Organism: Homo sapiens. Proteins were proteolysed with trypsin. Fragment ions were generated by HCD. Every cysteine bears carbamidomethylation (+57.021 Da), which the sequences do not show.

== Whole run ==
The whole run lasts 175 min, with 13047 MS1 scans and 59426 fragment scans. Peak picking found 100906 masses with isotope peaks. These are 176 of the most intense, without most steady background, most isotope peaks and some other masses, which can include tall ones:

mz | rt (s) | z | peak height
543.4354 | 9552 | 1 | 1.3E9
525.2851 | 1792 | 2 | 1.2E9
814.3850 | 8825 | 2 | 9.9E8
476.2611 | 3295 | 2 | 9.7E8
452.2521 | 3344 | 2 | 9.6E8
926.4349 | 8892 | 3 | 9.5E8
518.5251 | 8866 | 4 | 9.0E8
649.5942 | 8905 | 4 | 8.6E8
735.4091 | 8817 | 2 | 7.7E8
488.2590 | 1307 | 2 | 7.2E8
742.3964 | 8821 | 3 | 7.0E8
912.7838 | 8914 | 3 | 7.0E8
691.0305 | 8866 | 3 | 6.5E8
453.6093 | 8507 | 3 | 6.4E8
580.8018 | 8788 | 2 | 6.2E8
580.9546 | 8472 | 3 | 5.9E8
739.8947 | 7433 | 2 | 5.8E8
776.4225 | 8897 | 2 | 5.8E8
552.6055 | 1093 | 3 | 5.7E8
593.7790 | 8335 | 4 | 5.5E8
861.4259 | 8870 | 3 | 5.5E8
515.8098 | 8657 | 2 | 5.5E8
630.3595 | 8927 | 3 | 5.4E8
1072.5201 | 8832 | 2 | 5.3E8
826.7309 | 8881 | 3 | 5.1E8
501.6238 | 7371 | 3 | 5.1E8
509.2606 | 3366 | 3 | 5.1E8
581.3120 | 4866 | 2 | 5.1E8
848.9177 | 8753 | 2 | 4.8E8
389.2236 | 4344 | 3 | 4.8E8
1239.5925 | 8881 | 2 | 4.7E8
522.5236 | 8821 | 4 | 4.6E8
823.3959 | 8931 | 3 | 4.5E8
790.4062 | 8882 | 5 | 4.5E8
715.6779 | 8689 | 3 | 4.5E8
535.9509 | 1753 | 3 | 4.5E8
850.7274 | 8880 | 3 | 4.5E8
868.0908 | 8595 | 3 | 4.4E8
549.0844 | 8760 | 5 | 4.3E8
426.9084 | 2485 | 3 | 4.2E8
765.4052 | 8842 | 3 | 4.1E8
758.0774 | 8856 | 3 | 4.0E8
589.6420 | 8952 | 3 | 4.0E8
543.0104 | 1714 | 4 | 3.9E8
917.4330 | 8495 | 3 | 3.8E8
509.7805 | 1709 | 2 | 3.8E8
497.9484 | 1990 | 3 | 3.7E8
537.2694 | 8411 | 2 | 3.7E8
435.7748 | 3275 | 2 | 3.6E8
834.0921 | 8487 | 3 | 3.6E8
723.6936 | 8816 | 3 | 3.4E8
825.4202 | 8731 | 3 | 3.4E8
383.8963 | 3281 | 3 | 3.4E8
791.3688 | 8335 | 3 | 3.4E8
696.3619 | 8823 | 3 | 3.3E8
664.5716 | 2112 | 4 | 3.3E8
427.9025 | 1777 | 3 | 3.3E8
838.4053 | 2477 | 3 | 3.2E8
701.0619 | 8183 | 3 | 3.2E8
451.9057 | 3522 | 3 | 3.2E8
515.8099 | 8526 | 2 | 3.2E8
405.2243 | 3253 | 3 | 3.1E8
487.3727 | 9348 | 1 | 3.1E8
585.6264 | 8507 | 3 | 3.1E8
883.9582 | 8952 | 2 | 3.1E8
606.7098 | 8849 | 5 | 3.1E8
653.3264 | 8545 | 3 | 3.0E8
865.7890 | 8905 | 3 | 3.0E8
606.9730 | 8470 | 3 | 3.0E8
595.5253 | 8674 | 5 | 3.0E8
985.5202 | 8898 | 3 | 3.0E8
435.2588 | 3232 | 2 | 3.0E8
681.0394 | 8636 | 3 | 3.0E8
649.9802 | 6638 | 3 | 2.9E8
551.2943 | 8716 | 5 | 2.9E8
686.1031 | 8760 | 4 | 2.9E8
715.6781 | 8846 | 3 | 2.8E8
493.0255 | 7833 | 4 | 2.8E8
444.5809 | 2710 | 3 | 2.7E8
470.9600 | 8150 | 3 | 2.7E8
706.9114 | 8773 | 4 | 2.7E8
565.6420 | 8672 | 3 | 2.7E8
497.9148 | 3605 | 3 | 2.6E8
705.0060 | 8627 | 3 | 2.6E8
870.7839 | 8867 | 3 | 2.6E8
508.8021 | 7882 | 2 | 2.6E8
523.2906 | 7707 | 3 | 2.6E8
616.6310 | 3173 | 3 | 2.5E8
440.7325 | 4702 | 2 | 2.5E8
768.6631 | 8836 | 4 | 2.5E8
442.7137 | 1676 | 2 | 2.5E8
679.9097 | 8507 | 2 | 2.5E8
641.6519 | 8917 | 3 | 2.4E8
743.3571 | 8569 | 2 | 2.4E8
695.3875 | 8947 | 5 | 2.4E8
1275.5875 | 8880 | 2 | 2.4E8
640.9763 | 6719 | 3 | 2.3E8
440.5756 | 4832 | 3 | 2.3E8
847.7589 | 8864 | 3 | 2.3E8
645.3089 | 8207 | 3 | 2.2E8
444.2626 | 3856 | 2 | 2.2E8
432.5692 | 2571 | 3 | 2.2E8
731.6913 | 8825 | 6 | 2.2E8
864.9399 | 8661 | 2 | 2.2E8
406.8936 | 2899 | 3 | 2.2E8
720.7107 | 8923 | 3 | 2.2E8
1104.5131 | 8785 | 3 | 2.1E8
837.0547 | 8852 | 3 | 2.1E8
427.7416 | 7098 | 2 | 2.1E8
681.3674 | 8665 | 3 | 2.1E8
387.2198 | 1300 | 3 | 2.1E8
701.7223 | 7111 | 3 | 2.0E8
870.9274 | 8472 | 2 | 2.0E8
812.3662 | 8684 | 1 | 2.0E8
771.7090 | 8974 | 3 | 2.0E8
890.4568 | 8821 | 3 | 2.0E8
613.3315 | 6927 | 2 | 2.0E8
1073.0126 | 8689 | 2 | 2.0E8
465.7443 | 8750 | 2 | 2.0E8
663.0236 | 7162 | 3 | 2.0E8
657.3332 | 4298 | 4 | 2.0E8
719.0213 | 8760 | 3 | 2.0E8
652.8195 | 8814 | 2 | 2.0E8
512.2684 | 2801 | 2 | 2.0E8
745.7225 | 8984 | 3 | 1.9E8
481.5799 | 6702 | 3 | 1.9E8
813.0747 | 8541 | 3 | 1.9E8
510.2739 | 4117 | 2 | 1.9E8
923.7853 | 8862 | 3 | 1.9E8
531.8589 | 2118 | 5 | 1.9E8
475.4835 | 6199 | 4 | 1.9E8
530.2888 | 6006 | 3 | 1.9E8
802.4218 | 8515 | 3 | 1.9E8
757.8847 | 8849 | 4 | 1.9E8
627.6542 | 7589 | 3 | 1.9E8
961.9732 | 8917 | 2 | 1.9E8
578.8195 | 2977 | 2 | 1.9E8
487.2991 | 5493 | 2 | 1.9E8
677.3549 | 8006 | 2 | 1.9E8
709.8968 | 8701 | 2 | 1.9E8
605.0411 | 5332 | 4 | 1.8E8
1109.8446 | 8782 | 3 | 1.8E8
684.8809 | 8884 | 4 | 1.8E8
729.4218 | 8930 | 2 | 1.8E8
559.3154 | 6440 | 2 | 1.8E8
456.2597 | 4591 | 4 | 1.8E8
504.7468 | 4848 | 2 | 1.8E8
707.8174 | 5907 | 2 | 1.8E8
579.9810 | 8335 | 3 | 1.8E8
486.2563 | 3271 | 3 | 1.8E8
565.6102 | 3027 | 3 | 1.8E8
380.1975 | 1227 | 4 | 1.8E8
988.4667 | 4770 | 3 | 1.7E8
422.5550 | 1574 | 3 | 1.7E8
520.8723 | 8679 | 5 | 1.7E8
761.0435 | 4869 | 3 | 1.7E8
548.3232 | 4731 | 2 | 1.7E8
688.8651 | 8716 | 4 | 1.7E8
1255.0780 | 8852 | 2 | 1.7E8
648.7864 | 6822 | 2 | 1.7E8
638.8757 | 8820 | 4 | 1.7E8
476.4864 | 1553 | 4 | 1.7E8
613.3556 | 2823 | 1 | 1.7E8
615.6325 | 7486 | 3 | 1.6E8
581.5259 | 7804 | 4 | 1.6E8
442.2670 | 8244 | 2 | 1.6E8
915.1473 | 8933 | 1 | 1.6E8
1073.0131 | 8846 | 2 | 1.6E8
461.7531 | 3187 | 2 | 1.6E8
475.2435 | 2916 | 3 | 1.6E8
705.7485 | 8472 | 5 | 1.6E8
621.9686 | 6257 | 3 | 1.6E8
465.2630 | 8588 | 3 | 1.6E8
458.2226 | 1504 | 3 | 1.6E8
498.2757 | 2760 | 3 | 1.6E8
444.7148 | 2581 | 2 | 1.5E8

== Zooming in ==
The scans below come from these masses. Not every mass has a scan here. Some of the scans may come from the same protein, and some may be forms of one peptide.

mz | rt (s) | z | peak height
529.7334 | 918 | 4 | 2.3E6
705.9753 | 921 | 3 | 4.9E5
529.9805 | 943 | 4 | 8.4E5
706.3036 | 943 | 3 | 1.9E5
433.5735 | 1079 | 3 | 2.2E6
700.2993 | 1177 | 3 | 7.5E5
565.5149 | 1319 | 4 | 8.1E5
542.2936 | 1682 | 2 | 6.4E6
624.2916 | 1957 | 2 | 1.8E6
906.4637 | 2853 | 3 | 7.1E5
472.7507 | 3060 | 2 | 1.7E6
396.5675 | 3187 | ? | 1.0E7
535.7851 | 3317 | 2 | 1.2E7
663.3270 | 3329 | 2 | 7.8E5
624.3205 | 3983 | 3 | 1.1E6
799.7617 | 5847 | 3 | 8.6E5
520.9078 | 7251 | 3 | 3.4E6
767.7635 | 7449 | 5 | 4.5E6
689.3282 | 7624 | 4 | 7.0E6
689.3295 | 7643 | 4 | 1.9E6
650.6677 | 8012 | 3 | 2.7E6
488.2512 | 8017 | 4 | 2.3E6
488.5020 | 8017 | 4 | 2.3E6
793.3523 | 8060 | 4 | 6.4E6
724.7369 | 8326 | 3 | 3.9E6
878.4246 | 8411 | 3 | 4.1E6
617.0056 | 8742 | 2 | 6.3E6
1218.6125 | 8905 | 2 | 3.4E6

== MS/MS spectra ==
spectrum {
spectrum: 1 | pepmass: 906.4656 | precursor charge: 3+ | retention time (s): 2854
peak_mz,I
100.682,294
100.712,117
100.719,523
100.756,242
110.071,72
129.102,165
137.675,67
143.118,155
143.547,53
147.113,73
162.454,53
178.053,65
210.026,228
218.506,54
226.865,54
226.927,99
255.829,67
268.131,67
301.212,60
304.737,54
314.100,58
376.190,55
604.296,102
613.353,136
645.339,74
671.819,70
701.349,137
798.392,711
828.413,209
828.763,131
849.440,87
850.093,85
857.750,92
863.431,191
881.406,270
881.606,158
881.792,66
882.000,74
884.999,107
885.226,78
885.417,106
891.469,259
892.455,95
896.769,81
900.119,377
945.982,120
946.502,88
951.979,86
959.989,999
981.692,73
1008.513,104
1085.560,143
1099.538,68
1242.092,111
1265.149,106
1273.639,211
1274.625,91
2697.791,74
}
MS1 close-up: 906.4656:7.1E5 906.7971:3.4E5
Possible peptides:
1. AVSGAIVAQRGPGRSASSEHPPGPSESK isolated at M+1 (90%)
Assignments:
110.071  imm H
129.102  y1-H2O
143.118  a2
147.113  y1
604.296  y6
701.349  y7
798.392  y8
891.469  b19++
900.119  precursor-H2O+++
959.989  b20++
1008.513  b21++
1085.560  b23++
1273.639  y26++

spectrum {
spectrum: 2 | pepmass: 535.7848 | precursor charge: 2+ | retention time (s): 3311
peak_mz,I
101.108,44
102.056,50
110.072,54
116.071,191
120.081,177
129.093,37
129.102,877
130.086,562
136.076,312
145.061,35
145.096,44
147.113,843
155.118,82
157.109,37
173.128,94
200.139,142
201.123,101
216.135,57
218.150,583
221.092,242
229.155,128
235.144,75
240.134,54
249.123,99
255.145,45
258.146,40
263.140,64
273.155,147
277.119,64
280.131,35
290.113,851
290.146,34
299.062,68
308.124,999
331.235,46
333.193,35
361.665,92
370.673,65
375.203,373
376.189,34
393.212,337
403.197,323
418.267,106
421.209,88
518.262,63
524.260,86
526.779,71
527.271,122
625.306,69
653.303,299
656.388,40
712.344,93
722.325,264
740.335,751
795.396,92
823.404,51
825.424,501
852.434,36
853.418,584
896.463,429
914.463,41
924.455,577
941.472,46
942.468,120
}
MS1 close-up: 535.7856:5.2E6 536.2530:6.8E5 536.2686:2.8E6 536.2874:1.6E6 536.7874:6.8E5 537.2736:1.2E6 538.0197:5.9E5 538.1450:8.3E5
Possible peptides:
1. RGFYESLAK (99%)
Assignments:
101.108  imm K
102.056  imm E
120.081  imm F
129.102  y1-H2O
130.086  y1-NH3
136.076  imm Y
147.113  y1
200.139  y2-H2O
201.123  y2-NH3
218.150  y2
331.235  y3
361.665  b6-H2O++
370.673  b6++
418.267  y4
524.260  b4
526.779  precursor-H2O++
527.271  precursor-NH3++
625.306  a5
653.303  b5
712.344  a6
722.325  b6-H2O
740.335  b6
825.424  a7
853.418  b7
896.463  y8-H2O
914.463  y8
924.455  b8

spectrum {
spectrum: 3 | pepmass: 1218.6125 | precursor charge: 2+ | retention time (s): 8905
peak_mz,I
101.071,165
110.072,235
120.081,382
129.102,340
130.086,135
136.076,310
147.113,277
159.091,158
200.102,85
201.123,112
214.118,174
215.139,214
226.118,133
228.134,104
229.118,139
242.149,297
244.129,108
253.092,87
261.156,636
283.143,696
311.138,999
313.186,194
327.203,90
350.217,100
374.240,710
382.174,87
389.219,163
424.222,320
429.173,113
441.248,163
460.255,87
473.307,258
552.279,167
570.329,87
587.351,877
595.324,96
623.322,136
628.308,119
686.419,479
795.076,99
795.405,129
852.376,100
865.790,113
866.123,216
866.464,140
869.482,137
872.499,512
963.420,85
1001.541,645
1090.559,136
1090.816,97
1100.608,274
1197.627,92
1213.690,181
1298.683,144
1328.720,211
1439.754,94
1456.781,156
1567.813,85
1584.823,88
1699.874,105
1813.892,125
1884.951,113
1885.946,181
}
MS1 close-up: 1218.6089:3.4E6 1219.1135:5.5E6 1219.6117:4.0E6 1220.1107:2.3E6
Possible peptides:
1. YFLQANDQQDLVEWVNVLNK (99%)
Assignments:
101.071  imm Q
120.081  imm F
129.102  y1-H2O
130.086  y1-NH3
136.076  imm Y
147.113  y1
159.091  imm W
200.102  int. QA
201.123  int. DL-CO
214.118  int. VN
228.134  int. LN
229.118  int. DL
242.149  int. LQ
244.129  y2-NH3
261.156  y2
283.143  a2
311.138  b2
313.186  int. LQA
327.203  int. NVL
374.240  y3
389.219  int. FLQ
424.222  b3
429.173  int. QAND
441.248  int. NVLN
460.255  int. FLQA
473.307  y4
552.279  b4
570.329  y5-NH3
587.351  y5
595.324  a5
623.322  b5
686.419  y6
872.499  y7
963.420  b8-NH3
1001.541  y8
1100.608  y9
1213.690  y10
1328.720  y11
1439.754  y12-NH3
1456.781  y12
1567.813  y13-NH3
1584.823  y13
1699.874  y14
1813.892  y15
1884.951  y16
1885.946  y16 isotope

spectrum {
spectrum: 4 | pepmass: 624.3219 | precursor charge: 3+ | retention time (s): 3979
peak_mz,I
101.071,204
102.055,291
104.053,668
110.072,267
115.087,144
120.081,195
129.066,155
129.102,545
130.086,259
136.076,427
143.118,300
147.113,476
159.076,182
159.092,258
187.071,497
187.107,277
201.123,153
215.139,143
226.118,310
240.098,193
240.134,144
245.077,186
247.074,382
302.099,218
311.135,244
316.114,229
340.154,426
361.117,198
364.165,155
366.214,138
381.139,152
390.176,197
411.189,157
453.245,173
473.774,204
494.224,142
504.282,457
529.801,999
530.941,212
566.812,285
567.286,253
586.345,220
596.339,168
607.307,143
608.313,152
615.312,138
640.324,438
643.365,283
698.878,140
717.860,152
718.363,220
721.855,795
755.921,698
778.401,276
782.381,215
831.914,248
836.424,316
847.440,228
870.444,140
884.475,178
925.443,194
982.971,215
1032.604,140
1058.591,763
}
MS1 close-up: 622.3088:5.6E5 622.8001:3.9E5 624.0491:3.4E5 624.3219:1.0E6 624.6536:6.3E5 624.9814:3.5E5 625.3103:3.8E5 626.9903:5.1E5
Possible peptides:
1. MDNPQNLPSGSSRVGAIK (90%)
Assignments:
101.071  imm Q
104.053  imm M
129.102  y1-H2O
130.086  y1-NH3
147.113  y1
247.074  b2
361.117  b3
453.245  int. PQNL
504.282  y15+++
529.801  y11++
586.345  y12++
643.365  y13++
698.878  y14-NH3++
755.921  y15++
1058.591  y11

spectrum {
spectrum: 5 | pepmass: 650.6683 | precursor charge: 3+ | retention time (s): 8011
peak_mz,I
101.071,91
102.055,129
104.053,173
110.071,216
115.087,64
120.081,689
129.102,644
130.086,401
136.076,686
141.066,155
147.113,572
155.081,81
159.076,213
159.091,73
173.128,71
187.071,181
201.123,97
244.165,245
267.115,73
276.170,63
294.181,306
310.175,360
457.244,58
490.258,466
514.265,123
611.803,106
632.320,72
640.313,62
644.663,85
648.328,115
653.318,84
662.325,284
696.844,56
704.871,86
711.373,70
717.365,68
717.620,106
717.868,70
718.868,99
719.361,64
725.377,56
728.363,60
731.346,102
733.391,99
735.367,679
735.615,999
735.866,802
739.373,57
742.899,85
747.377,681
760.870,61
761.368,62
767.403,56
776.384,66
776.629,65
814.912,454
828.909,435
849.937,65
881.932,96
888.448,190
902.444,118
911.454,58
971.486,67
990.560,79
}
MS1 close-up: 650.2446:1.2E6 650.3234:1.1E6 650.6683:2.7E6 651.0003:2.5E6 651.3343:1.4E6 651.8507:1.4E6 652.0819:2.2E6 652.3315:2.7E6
Possible peptides:
1. RRYFQLDENTIGYFK (99%)
Assignments:
101.071  imm Q
102.055  imm E
120.081  imm F
129.102  y1-H2O
130.086  y1-NH3
136.076  imm Y
147.113  y1
276.170  y2-H2O
294.181  y2
457.244  y3
490.258  b7++
514.265  y4
611.803  b9++
644.663  precursor-H2O+++
653.318  b10-H2O++
662.325  b10++
711.373  y6-NH3
718.868  b11++
733.391  b5-H2O
747.377  b12++
828.909  b13++
888.448  y14-H2O++
902.444  b14++
971.486  y8

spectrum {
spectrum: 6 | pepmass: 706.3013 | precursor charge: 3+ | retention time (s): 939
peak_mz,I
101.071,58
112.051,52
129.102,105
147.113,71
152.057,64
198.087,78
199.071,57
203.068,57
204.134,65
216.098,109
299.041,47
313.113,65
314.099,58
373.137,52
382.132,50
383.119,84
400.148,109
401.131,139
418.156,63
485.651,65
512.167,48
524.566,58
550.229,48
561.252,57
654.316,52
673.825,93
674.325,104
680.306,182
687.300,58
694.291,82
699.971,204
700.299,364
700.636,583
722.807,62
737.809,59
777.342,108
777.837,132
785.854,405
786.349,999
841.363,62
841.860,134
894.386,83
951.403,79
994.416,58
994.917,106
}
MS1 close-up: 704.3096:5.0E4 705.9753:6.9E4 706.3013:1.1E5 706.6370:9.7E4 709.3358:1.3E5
Possible peptides:
1. QSDSQPN(deam)SDNLSRHGECGK (90%)
2. QSDSQ(deam)PNSDNLSRHGECGK (5%)
Same sequence; the site is what is uncertain.
Assignments, assuming the first:
101.071  a1
129.102  y1-H2O
147.113  y1
198.087  b2-H2O
199.071  b2-NH3
203.068  int. SD
204.134  y2
216.098  b2
313.113  b3-H2O
314.099  b3-NH3
400.148  b4-H2O
401.131  b4-NH3
418.156  b4
550.229  y5
680.306  y12++
700.299  precursor-H2O+++
700.636  precursor-H2O+++ isotope
777.342  y14-H2O++
777.837  y14-NH3++
786.349  y14++
841.363  y15-H2O++
841.860  y15-NH3++
951.403  y17++
994.917  y18++

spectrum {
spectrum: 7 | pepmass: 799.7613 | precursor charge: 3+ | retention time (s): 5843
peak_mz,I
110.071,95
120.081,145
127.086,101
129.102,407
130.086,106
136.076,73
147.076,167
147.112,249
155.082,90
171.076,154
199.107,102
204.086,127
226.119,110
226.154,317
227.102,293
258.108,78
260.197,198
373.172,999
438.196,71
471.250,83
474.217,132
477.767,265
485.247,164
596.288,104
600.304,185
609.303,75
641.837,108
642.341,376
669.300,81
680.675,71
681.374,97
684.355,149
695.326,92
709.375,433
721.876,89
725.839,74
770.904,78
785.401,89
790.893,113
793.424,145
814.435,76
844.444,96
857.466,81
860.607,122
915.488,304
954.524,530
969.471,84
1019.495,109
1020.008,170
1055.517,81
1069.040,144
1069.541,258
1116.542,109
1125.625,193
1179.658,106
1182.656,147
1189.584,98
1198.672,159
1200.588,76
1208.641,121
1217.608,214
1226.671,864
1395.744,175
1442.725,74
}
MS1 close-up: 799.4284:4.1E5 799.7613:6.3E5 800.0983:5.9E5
Possible peptides:
1. RSQSHLPYFTPKPPQDSAVIK isolated at M+1 (99%)
Assignments:
110.071  imm H
120.081  imm F
129.102  y1-H2O
130.086  y1-NH3
136.076  imm Y
147.112  y1
260.197  y2
373.172  int. DSAV
438.196  int. PPQD
477.767  y9++
485.247  b8++
596.288  b5
600.304  b10-H2O++
609.303  b10++
681.374  a6
709.375  b6
721.876  b12++
793.424  precursor-H2O+++
844.444  y15++
857.466  y8
954.524  y9
969.471  b8
1019.495  b18++
1069.040  b19++
1069.541  b19++ isotope
1116.542  b9
1179.658  y11
1200.588  b10-NH3
1217.608  b10

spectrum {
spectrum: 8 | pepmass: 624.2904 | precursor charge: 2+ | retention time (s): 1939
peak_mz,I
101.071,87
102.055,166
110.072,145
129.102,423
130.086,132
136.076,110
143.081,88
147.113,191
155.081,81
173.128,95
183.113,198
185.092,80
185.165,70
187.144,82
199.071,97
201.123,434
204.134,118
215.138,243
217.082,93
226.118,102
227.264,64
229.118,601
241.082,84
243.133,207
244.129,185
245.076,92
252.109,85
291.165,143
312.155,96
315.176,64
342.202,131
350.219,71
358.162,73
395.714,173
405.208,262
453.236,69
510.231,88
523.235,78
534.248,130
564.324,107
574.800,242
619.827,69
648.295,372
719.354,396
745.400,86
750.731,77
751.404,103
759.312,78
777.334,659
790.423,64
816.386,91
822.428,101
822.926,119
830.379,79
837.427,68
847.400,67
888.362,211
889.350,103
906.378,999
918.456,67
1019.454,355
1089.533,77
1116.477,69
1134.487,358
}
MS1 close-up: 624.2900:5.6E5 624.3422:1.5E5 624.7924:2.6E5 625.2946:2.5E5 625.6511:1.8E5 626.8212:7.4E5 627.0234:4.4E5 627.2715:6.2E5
Possible peptides:
1. LDIEENENSGK (99%)
Assignments:
102.055  imm E
129.102  y1-H2O
130.086  y1-NH3
147.113  y1
201.123  a2
204.134  y2
215.138  int. IE-CO
229.118  b2
243.133  int. IE
291.165  y3
342.202  b3
358.162  int. DIE
405.208  y4
453.236  b4-H2O
510.231  y9++
534.248  y5
648.295  y6
759.312  y7-H2O
777.334  y7
888.362  y8-H2O
889.350  y8-NH3
906.378  y8
1019.454  y9
1116.477  y10-H2O
1134.487  y10

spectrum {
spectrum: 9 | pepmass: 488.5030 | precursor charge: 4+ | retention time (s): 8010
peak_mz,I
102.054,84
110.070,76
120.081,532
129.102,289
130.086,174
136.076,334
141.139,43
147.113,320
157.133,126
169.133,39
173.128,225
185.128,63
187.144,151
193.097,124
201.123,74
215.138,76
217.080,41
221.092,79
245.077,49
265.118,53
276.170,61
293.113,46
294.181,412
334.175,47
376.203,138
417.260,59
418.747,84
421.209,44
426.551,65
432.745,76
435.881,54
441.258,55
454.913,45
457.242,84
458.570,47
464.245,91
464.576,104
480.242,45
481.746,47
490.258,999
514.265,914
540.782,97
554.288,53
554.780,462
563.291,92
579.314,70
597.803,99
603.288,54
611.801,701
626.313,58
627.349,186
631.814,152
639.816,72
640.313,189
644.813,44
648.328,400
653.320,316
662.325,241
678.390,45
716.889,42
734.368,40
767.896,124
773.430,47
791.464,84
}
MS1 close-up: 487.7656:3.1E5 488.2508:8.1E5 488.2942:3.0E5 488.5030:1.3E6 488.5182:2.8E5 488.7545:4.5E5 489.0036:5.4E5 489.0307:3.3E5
Possible peptides:
1. RRYFQLDENTIGYFK isolated at M+1 (99%)
Assignments:
102.054  imm E
120.081  imm F
129.102  y1-H2O
130.086  y1-NH3
136.076  imm Y
147.113  y1
187.144  int. TI-CO
193.097  int. GY-CO
215.138  int. TI
217.080  int. DE-CO
221.092  int. GY
245.077  int. DE
276.170  y2-H2O
294.181  y2
334.175  int. IGY
376.203  b5++
432.745  b6++
457.242  y3
481.746  b7-NH3++
490.258  b7++
514.265  y4
554.780  b8++
603.288  b9-NH3++
611.801  b9++
627.349  y5
653.320  b10-H2O++
662.325  b10++
734.368  b5-NH3

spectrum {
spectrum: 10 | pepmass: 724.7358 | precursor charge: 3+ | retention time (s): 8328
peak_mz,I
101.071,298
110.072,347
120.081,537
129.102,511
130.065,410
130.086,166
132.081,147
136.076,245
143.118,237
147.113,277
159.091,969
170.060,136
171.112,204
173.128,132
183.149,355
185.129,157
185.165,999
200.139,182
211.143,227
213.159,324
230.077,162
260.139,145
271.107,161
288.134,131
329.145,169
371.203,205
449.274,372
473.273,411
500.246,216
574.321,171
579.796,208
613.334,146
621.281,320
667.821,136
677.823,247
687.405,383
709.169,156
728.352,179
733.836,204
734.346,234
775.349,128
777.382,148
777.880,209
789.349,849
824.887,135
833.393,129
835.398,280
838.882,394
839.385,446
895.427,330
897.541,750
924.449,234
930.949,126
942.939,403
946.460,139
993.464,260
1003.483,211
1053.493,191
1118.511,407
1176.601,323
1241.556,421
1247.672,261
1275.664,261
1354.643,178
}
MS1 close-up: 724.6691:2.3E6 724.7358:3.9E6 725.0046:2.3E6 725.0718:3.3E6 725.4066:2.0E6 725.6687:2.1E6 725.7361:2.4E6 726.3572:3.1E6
Possible peptides:
1. QVSYRTDIVGGVPIITPTQK (90%)
Assignments:
101.071  a1
129.102  y1-H2O
130.086  y1-NH3
136.076  imm Y
147.113  y1
200.139  a2
449.274  y8++
473.273  y4
574.321  y5
579.796  b11-H2O++
687.405  y6
897.541  y8
946.460  b8-NH3
1176.601  b11
1247.672  a12
1275.664  b12

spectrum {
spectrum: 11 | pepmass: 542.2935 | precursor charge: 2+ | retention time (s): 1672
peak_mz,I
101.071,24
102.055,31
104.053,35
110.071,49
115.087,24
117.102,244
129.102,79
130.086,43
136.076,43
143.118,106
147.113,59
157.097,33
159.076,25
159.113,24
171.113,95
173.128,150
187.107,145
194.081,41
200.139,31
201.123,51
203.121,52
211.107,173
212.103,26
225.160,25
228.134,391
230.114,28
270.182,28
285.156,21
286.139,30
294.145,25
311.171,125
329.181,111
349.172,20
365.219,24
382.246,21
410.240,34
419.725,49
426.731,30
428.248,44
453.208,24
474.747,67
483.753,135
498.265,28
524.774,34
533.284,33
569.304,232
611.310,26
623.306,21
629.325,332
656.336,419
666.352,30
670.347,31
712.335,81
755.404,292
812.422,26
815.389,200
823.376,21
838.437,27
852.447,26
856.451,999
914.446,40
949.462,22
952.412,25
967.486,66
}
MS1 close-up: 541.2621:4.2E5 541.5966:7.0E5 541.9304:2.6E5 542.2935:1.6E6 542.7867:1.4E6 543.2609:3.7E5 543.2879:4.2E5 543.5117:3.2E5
Possible peptides:
1. VQTVSPREPA (99%)
Assignments:
101.071  imm Q
102.055  imm E
173.128  int. TV-CO
187.107  y2
200.139  a2
201.123  int. TV
211.107  b2-NH3
212.103  int. QT-H2O
228.134  b2
230.114  int. QT
285.156  y5++
311.171  b3-H2O
329.181  b3
410.240  b4-H2O
419.725  y8-H2O++
428.248  b4
483.753  y9-H2O++
533.284  precursor-H2O++
569.304  y5
656.336  y6
755.404  y7
838.437  y8-H2O
856.451  y8
967.486  y9-NH3

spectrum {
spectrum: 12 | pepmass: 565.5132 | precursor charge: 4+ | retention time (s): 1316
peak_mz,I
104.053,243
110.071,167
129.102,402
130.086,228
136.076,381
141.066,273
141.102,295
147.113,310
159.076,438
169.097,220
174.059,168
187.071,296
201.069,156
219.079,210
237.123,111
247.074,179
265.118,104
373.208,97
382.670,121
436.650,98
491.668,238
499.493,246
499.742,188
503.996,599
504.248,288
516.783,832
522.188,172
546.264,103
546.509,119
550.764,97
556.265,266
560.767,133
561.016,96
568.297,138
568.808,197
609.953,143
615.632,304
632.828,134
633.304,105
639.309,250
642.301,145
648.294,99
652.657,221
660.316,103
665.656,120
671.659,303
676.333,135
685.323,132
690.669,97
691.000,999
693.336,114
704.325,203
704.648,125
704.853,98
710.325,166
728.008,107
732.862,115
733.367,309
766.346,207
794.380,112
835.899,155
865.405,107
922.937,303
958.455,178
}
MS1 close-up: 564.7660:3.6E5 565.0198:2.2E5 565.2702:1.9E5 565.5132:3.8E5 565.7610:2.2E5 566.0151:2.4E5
Possible peptides:
1. MDPASSGEGRPVSGHTDTTASAK (90%)
Assignments:
104.053  imm M
110.071  imm H
129.102  y1-H2O
130.086  y1-NH3
147.113  y1
219.079  a2
247.074  b2
503.996  y21++++
504.248  y21++++ isotope
561.016  precursor-H2O++++
615.632  y19+++
639.309  y20+++
671.659  y21+++
693.336  y7
794.380  y8
835.899  y17++
922.937  y19++
958.455  y20++

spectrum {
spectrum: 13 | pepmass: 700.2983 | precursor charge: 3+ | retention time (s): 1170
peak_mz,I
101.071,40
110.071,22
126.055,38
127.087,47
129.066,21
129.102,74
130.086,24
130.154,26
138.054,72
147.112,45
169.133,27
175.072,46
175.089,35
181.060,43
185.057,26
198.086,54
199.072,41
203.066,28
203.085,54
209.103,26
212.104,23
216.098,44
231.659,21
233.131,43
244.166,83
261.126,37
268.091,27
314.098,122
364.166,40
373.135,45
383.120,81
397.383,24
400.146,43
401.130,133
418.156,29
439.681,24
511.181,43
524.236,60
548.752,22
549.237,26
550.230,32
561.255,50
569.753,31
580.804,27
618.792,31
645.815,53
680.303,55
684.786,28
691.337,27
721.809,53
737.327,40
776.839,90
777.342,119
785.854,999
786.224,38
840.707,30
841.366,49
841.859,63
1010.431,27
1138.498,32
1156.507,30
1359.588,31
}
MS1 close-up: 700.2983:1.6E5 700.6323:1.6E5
Against scan 6, this peptide measures about 18.01 Da lighter. The peaks in common include that scan's y1, y5 and y12++.
Possible peptides:
1. (pyro)-QSDSQPNSDNLSRHGECGK (99%)
Assignments:
101.071  imm Q
110.071  imm H
129.102  y1-H2O
130.086  y1-NH3
147.112  y1
175.072  int. SD-CO
181.060  b2-H2O
185.057  int. SD-H2O
198.086  int. SQ-H2O
199.072  b2
203.066  int. SD
212.104  int. PN
216.098  int. SQ
314.098  b3
364.166  y3
373.135  a4
383.120  b4-H2O
401.130  b4
418.156  int. SDSQ
511.181  b5-H2O
550.230  y5
680.303  y12++
737.327  y13++
776.839  y14-H2O++
777.342  y14-NH3++
785.854  y14++
841.366  y15-NH3++
1359.588  y12

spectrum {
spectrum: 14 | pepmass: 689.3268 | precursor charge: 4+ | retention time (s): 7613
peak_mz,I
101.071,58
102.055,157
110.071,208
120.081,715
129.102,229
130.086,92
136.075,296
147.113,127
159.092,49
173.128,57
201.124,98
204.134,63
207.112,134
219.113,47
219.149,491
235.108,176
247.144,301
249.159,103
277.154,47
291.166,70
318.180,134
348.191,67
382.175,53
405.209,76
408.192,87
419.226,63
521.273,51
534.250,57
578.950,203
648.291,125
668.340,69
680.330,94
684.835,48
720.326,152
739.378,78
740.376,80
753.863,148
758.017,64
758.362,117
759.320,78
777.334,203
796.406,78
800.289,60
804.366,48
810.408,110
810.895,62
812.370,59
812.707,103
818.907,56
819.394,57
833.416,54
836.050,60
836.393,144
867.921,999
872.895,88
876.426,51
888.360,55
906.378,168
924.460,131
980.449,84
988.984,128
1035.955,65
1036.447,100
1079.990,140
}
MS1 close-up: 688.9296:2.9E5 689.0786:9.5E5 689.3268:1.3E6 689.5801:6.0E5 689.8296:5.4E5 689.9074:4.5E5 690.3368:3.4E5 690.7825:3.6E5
Possible peptides:
1. PYVDRQNRICGFLDIEENENSGK isolated at M+1 (99%)
Assignments:
101.071  imm Q
102.055  imm E
120.081  imm F
129.102  y1-H2O
130.086  y1-NH3
136.075  imm Y
147.113  y1
204.134  y2
291.166  y3
318.180  int. GFL
405.209  y4
534.250  y5
578.950  b14+++
648.291  y6
680.330  b11++
753.863  b12++
759.320  y7-H2O
777.334  y7
810.408  b13++
867.921  b14++
888.360  y8-H2O
906.378  y8
924.460  b15++
988.984  b16++

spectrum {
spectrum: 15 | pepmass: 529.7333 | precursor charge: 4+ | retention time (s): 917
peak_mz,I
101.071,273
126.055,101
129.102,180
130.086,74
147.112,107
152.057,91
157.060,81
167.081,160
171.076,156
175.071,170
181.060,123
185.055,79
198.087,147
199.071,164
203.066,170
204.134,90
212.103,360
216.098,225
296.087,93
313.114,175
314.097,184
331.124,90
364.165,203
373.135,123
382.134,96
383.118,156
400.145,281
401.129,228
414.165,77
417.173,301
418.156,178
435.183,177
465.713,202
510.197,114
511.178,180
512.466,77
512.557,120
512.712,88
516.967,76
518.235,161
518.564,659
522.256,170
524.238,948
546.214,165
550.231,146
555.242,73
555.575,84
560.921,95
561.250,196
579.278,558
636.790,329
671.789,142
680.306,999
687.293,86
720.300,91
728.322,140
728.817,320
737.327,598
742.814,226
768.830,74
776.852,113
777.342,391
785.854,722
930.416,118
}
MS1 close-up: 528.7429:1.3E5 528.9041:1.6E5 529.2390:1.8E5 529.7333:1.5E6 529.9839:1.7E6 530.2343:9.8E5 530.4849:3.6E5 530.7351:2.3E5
Relative to scan 6, the neutral mass is about 0.98 Da lighter. The peaks in common include scan 6's b2, b4, y1, y2, y5 and y12++. Moved by the same mass, divided by the ion's charge: that scan's y14++ to 785.854.
Possible peptides:
1. QSDSQPNSDNLSRHGECGK (99%)
Assignments:
101.071  a1
129.102  y1-H2O
130.086  y1-NH3
147.112  y1
175.071  int. SD-CO
185.055  int. SD-H2O
198.087  b2-H2O
199.071  b2-NH3
203.066  int. SD
204.134  y2
212.103  int. PN
216.098  b2
313.114  b3-H2O
314.097  b3-NH3
331.124  b3
364.165  y3
400.145  b4-H2O
401.129  b4-NH3
418.156  b4
465.713  y8++
522.256  y9++
524.238  y14+++
546.214  b5
550.231  y5
579.278  y10++
636.790  y11++
671.789  y12-NH3++
680.306  y12++
687.293  y6
728.322  y13-H2O++
728.817  y13-NH3++
737.327  y13++
776.852  y14-H2O++
777.342  y14-NH3++
785.854  y14++
930.416  y8

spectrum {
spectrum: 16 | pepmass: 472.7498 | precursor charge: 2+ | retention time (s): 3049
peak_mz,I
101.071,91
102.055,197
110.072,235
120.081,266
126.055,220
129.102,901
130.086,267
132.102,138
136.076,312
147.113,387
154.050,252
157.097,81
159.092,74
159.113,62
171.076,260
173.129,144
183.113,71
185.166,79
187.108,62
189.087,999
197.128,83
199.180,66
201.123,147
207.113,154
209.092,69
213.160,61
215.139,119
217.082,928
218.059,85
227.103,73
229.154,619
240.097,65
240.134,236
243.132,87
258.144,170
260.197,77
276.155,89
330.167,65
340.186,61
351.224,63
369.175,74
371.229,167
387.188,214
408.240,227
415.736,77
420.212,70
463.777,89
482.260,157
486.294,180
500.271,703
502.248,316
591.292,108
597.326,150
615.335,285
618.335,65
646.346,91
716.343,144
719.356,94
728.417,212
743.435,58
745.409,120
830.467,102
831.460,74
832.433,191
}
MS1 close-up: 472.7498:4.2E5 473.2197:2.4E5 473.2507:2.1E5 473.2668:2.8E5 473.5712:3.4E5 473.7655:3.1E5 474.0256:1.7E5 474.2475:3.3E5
Possible peptides:
1. SELEKEPL (98%)
Assignments:
102.055  imm E
132.102  y1
189.087  a2
217.082  b2
229.154  y2
330.167  b3
340.186  y3-H2O
369.175  int. EKE-H2O
371.229  int. LEK
387.188  int. EKE
486.294  y4
500.271  int. ELEK
597.326  y5-H2O
615.335  y5
716.343  b6
728.417  y6

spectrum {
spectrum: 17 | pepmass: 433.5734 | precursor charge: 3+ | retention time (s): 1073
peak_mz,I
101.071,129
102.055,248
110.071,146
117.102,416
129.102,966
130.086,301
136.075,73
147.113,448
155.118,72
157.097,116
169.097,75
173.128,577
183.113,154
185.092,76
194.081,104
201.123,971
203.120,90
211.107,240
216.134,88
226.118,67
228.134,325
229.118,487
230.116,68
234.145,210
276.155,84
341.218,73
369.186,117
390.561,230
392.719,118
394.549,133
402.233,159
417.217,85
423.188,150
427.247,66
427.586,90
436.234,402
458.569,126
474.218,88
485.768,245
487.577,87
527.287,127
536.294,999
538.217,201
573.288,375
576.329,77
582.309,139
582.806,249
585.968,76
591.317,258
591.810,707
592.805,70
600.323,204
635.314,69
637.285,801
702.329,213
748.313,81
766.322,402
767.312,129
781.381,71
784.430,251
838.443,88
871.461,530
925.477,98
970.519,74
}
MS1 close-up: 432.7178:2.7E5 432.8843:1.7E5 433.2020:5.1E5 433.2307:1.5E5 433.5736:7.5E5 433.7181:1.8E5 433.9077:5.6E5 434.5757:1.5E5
Against scan 11, this peptide measures about 215.13 Da heavier. The peaks in common include scan 11's b2. Shifted by that mass, divided by the ion's charge: scan 11's y2 to 402.233 (y4 here), y5 to 784.430 (y7 here), y5++ to 392.719 (y7++ here), y6 to 871.461 (y8 here).
Possible peptides:
1. VQTVSPREPASK (99%)
Assignments:
101.071  imm Q
102.055  imm E
129.102  y1-H2O
130.086  y1-NH3
147.113  y1
211.107  b2-NH3
216.134  y2-H2O
228.134  b2
234.145  y2
392.719  y7++
402.233  y4
436.234  y8++
485.768  y9++
527.287  y10-H2O++
536.294  y10++
591.317  y11-H2O++
591.810  y11-NH3++
600.323  y11++
784.430  y7
871.461  y8
Likely interfering peptide: VEVDM(ox)EK/2 at m/z 433.20, with b2 229.118, y2 276.155, y3 423.188, y4 538.217, y5 637.285, y6 766.322

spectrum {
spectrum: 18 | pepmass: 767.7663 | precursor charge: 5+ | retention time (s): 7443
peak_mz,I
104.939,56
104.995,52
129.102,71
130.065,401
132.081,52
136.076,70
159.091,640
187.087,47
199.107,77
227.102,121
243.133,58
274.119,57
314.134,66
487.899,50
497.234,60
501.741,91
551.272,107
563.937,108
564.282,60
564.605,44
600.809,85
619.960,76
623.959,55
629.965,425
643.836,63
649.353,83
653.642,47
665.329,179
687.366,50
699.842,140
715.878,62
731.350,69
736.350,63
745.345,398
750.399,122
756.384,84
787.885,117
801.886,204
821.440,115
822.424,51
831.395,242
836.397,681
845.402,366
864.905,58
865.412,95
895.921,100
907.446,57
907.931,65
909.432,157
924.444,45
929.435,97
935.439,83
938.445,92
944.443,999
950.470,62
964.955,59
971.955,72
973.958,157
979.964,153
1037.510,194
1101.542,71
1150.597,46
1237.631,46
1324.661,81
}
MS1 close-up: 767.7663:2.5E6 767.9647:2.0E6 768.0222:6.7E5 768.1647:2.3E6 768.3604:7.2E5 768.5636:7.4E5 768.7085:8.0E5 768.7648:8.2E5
Possible peptides:
1. AELREHEHVVECISWAPESSYSSISEATGSETKK isolated at M+1 (99%)
Assignments:
129.102  y1-H2O
136.076  imm Y
159.091  imm W
199.107  int. PE-CO
227.102  int. PE
243.133  int. EL
274.119  int. SW
314.134  int. PES
497.234  b12+++
501.741  b8++
551.272  b9++
563.937  b14+++
600.809  b10++
629.965  y18+++
649.353  y6
653.642  y19+++
665.329  b11++
736.350  b12-H2O++
745.345  b12++
750.399  y7
787.885  y15++
801.886  b13++
821.440  y8
831.395  y16++
836.397  b14-H2O++
845.402  b14++
865.412  b7
895.921  y17++
929.435  b15-H2O++
935.439  y18-H2O++
938.445  b15++
944.443  y18++
950.470  y9
964.955  b16-H2O++
973.958  b16++
979.964  y19++
1037.510  y10
1101.542  b9
1150.597  y11
1237.631  y12
1324.661  y13

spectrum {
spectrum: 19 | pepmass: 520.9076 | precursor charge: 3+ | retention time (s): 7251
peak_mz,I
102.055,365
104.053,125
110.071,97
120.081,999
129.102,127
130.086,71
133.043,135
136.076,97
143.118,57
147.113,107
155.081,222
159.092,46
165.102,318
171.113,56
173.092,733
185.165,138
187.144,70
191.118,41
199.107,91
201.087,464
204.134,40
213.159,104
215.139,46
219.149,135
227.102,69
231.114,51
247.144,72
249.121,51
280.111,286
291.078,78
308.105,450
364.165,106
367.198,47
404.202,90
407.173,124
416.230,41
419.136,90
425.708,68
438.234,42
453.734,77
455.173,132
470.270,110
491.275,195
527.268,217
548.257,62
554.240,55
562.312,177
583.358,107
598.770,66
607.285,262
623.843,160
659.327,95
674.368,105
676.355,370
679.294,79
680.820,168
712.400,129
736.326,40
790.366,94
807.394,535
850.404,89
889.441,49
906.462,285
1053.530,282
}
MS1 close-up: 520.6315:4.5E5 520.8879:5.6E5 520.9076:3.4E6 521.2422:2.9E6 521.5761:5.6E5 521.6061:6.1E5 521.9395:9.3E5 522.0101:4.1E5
Possible peptides:
1. AEFCFVMNAGMRK (99%)
Assignments:
102.055  imm E
104.053  imm M
120.081  imm F
129.102  y1-H2O
130.086  y1-NH3
133.043  imm C(cam)
147.113  y1
173.092  a2
201.087  b2
219.149  int. FV-CO
231.114  int. VM
247.144  int. FV
280.111  int. FC-CO
308.105  int. FC
404.202  y7++
407.173  int. CFV
453.734  y8++
455.173  int. FCF
491.275  y4
527.268  y9++
554.240  int. FCFV
562.312  y5
598.770  y10-NH3++
607.285  y10++
659.327  y6-NH3
676.355  y6
680.820  y11++
790.366  y7-NH3
807.394  y7
889.441  y8-NH3
906.462  y8
1053.530  y9

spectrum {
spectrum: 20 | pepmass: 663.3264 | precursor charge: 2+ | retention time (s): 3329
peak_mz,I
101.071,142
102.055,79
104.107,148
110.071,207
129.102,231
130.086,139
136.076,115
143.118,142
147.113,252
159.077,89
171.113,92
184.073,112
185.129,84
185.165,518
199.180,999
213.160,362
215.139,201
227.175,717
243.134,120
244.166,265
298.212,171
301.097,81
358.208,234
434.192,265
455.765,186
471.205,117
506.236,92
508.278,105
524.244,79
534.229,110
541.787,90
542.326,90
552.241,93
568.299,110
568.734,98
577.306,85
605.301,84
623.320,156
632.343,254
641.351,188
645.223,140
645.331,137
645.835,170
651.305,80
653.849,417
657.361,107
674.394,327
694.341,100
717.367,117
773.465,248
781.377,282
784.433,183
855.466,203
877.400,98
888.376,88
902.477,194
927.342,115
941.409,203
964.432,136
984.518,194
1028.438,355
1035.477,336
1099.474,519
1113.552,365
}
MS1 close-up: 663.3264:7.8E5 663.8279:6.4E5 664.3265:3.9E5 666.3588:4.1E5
Possible peptides:
1. LLASCSADM(ox)TIK (99%)
Assignments:
129.102  y1-H2O
130.086  y1-NH3
147.113  y1
199.180  a2
227.175  b2
298.212  b3
471.205  y8++
508.278  y4
605.301  y5-H2O
694.341  y6
781.377  y7
941.409  y8
1028.438  y9
1035.477  y10-CH4SO
1099.474  y10

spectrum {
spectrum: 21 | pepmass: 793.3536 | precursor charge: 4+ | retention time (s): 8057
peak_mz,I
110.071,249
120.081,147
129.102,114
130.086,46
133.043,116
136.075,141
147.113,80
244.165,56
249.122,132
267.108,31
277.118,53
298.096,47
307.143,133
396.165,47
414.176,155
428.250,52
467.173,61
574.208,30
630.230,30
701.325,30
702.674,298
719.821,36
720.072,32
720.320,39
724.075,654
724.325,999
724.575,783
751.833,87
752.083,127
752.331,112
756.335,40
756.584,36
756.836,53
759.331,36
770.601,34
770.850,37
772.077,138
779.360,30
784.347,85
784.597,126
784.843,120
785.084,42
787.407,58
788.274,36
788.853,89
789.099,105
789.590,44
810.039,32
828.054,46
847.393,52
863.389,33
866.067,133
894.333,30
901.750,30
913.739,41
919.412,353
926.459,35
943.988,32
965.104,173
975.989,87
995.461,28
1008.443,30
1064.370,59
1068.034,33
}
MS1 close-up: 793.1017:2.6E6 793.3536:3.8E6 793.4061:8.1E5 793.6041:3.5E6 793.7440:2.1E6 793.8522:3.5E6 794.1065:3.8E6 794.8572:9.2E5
Possible peptides:
1. FEHCNFNDVTTRLRENELTYYCCK isolated at M+1 (85%)
2. none of these (15%)
Assignments:
110.071  imm H
120.081  imm F
129.102  y1-H2O
130.086  y1-NH3
133.043  imm C(cam)
136.075  imm Y
147.113  y1
249.122  a2
277.118  b2
307.143  y2
396.165  b3-H2O
414.176  b3
467.173  y3
574.208  b4
630.230  y4
702.674  y16+++
724.075  y22++++
724.325  y22++++ isotope
724.575  y22++++ 2nd isotope
752.331  b12-H2O++
756.335  y23++++
756.584  y23++++ isotope
756.836  y23++++ 2nd isotope
759.331  y11-H2O++
788.853  precursor-NH3++++
789.099  precursor-NH3++++ isotope
828.054  y19+++
847.393  b20+++
866.067  y20+++
901.750  b21+++
919.412  y21+++
965.104  y22+++
995.461  y15-NH3++
1008.443  b23+++

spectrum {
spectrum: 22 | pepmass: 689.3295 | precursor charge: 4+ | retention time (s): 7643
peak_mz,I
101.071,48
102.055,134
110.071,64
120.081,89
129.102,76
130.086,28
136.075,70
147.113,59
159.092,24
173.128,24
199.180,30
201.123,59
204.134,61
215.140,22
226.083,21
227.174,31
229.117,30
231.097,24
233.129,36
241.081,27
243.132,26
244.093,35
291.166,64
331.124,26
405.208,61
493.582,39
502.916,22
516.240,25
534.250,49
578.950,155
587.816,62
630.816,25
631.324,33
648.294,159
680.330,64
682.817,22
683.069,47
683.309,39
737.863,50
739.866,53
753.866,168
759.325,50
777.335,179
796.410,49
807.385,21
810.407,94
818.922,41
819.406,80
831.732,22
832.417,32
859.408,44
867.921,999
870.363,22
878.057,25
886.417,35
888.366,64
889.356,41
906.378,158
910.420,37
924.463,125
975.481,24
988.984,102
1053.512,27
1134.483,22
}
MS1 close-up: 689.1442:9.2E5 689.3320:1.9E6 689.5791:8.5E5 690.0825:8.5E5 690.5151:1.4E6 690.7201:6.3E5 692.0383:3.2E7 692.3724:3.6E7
Possible peptides:
1. PYVDRQNRICGFLDIEENENSGK isolated at M+1 (99%)
Assignments:
101.071  imm Q
102.055  imm E
120.081  imm F
129.102  y1-H2O
130.086  y1-NH3
136.075  imm Y
147.113  y1
201.123  int. LD-CO
204.134  y2
215.140  int. IE-CO
226.083  int. EN-H2O
229.117  int. LD
233.129  a2
243.132  int. IE
244.093  int. EN
291.166  y3
331.124  int. ENS
405.208  y4
502.916  b12+++
516.240  y5-H2O
534.250  y5
578.950  b14+++
631.324  b5
648.294  y6
680.330  b11++
753.866  b12++
759.325  y7-H2O
777.335  y7
810.407  b13++
831.732  y21+++
859.408  b14-NH3++
867.921  b14++
888.366  y8-H2O
889.356  y8-NH3
906.378  y8
924.463  b15++
988.984  b16++
1053.512  b17++
1134.483  y10

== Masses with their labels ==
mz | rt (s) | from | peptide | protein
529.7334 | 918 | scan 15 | QSDSQPNSDNLSRHGECGK | PLEKHA1
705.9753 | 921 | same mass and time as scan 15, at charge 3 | QSDSQPNSDNLSRHGECGK | PLEKHA1
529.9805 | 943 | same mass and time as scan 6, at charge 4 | QSDSQPN(deam)SDNLSRHGECGK (site uncertain) | PLEKHA1
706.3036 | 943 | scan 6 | QSDSQPN(deam)SDNLSRHGECGK (site uncertain) | PLEKHA1
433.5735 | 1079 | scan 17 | VQTVSPREPASK | PLEKHA1
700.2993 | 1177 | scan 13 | (pyro)-QSDSQPNSDNLSRHGECGK | PLEKHA1
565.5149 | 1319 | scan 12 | MDPASSGEGRPVSGHTDTTASAK | GPRIN1
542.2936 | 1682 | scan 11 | VQTVSPREPA | PLEKHA1
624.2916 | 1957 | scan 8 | LDIEENENSGK | PLEKHA1
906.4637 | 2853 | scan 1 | AVSGAIVAQRGPGRSASSEHPPGPSESK isolated at M+1 | PLEKHA1
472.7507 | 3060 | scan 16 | SELEKEPL | PLEKHA1
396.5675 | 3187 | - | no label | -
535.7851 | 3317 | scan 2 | RGFYESLAK | PLEKHA1
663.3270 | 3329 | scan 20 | LLASCSADM(ox)TIK | PAFAH1B1
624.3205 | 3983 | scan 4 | MDNPQNLPSGSSRVGAIK | PLEKHA1
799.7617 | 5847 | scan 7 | RSQSHLPYFTPKPPQDSAVIK isolated at M+1 | PLEKHA1
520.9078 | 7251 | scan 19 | AEFCFVMNAGMRK | PLEKHA1
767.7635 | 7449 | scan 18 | AELREHEHVVECISWAPESSYSSISEATGSETKK isolated at M+1 | PAFAH1B1
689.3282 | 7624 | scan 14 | PYVDRQNRICGFLDIEENENSGK isolated at M+1 | PLEKHA1
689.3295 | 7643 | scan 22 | PYVDRQNRICGFLDIEENENSGK isolated at M+1 | PLEKHA1
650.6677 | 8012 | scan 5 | RRYFQLDENTIGYFK | PLEKHA1
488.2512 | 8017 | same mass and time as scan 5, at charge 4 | RRYFQLDENTIGYFK | PLEKHA1
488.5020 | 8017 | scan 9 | RRYFQLDENTIGYFK isolated at M+1 | PLEKHA1
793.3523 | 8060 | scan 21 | FEHCNFNDVTTRLRENELTYYCCK isolated at M+1 | CD59
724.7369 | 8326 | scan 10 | QVSYRTDIVGGVPIITPTQK | PLEKHA1
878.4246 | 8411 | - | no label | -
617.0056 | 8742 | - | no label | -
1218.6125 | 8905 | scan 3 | YFLQANDQQDLVEWVNVLNK | PLEKHA1

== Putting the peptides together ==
- Scans 1, 2, 3, 4, 5, 6, 7, 8, 9, 10, 11, 13, 14, 15, 16, 17, 19 and 22: 14 peptides of Pleckstrin homology domain-containing family A member 1 (PLEKHA1, Q9HB21). These scans cover residues 2-24, 43-60, 77-109, 118-136, 138-157, 174-194, 210-232, 283-310, 342-350 and 358-369 of its 404 residues.
- Scans 18 and 20: 2 peptides of Platelet-activating factor acetylhydrolase IB subunit beta (PAFAH1B1, P43034). These scans cover residues 164-175 and 270-303 of its 410 residues.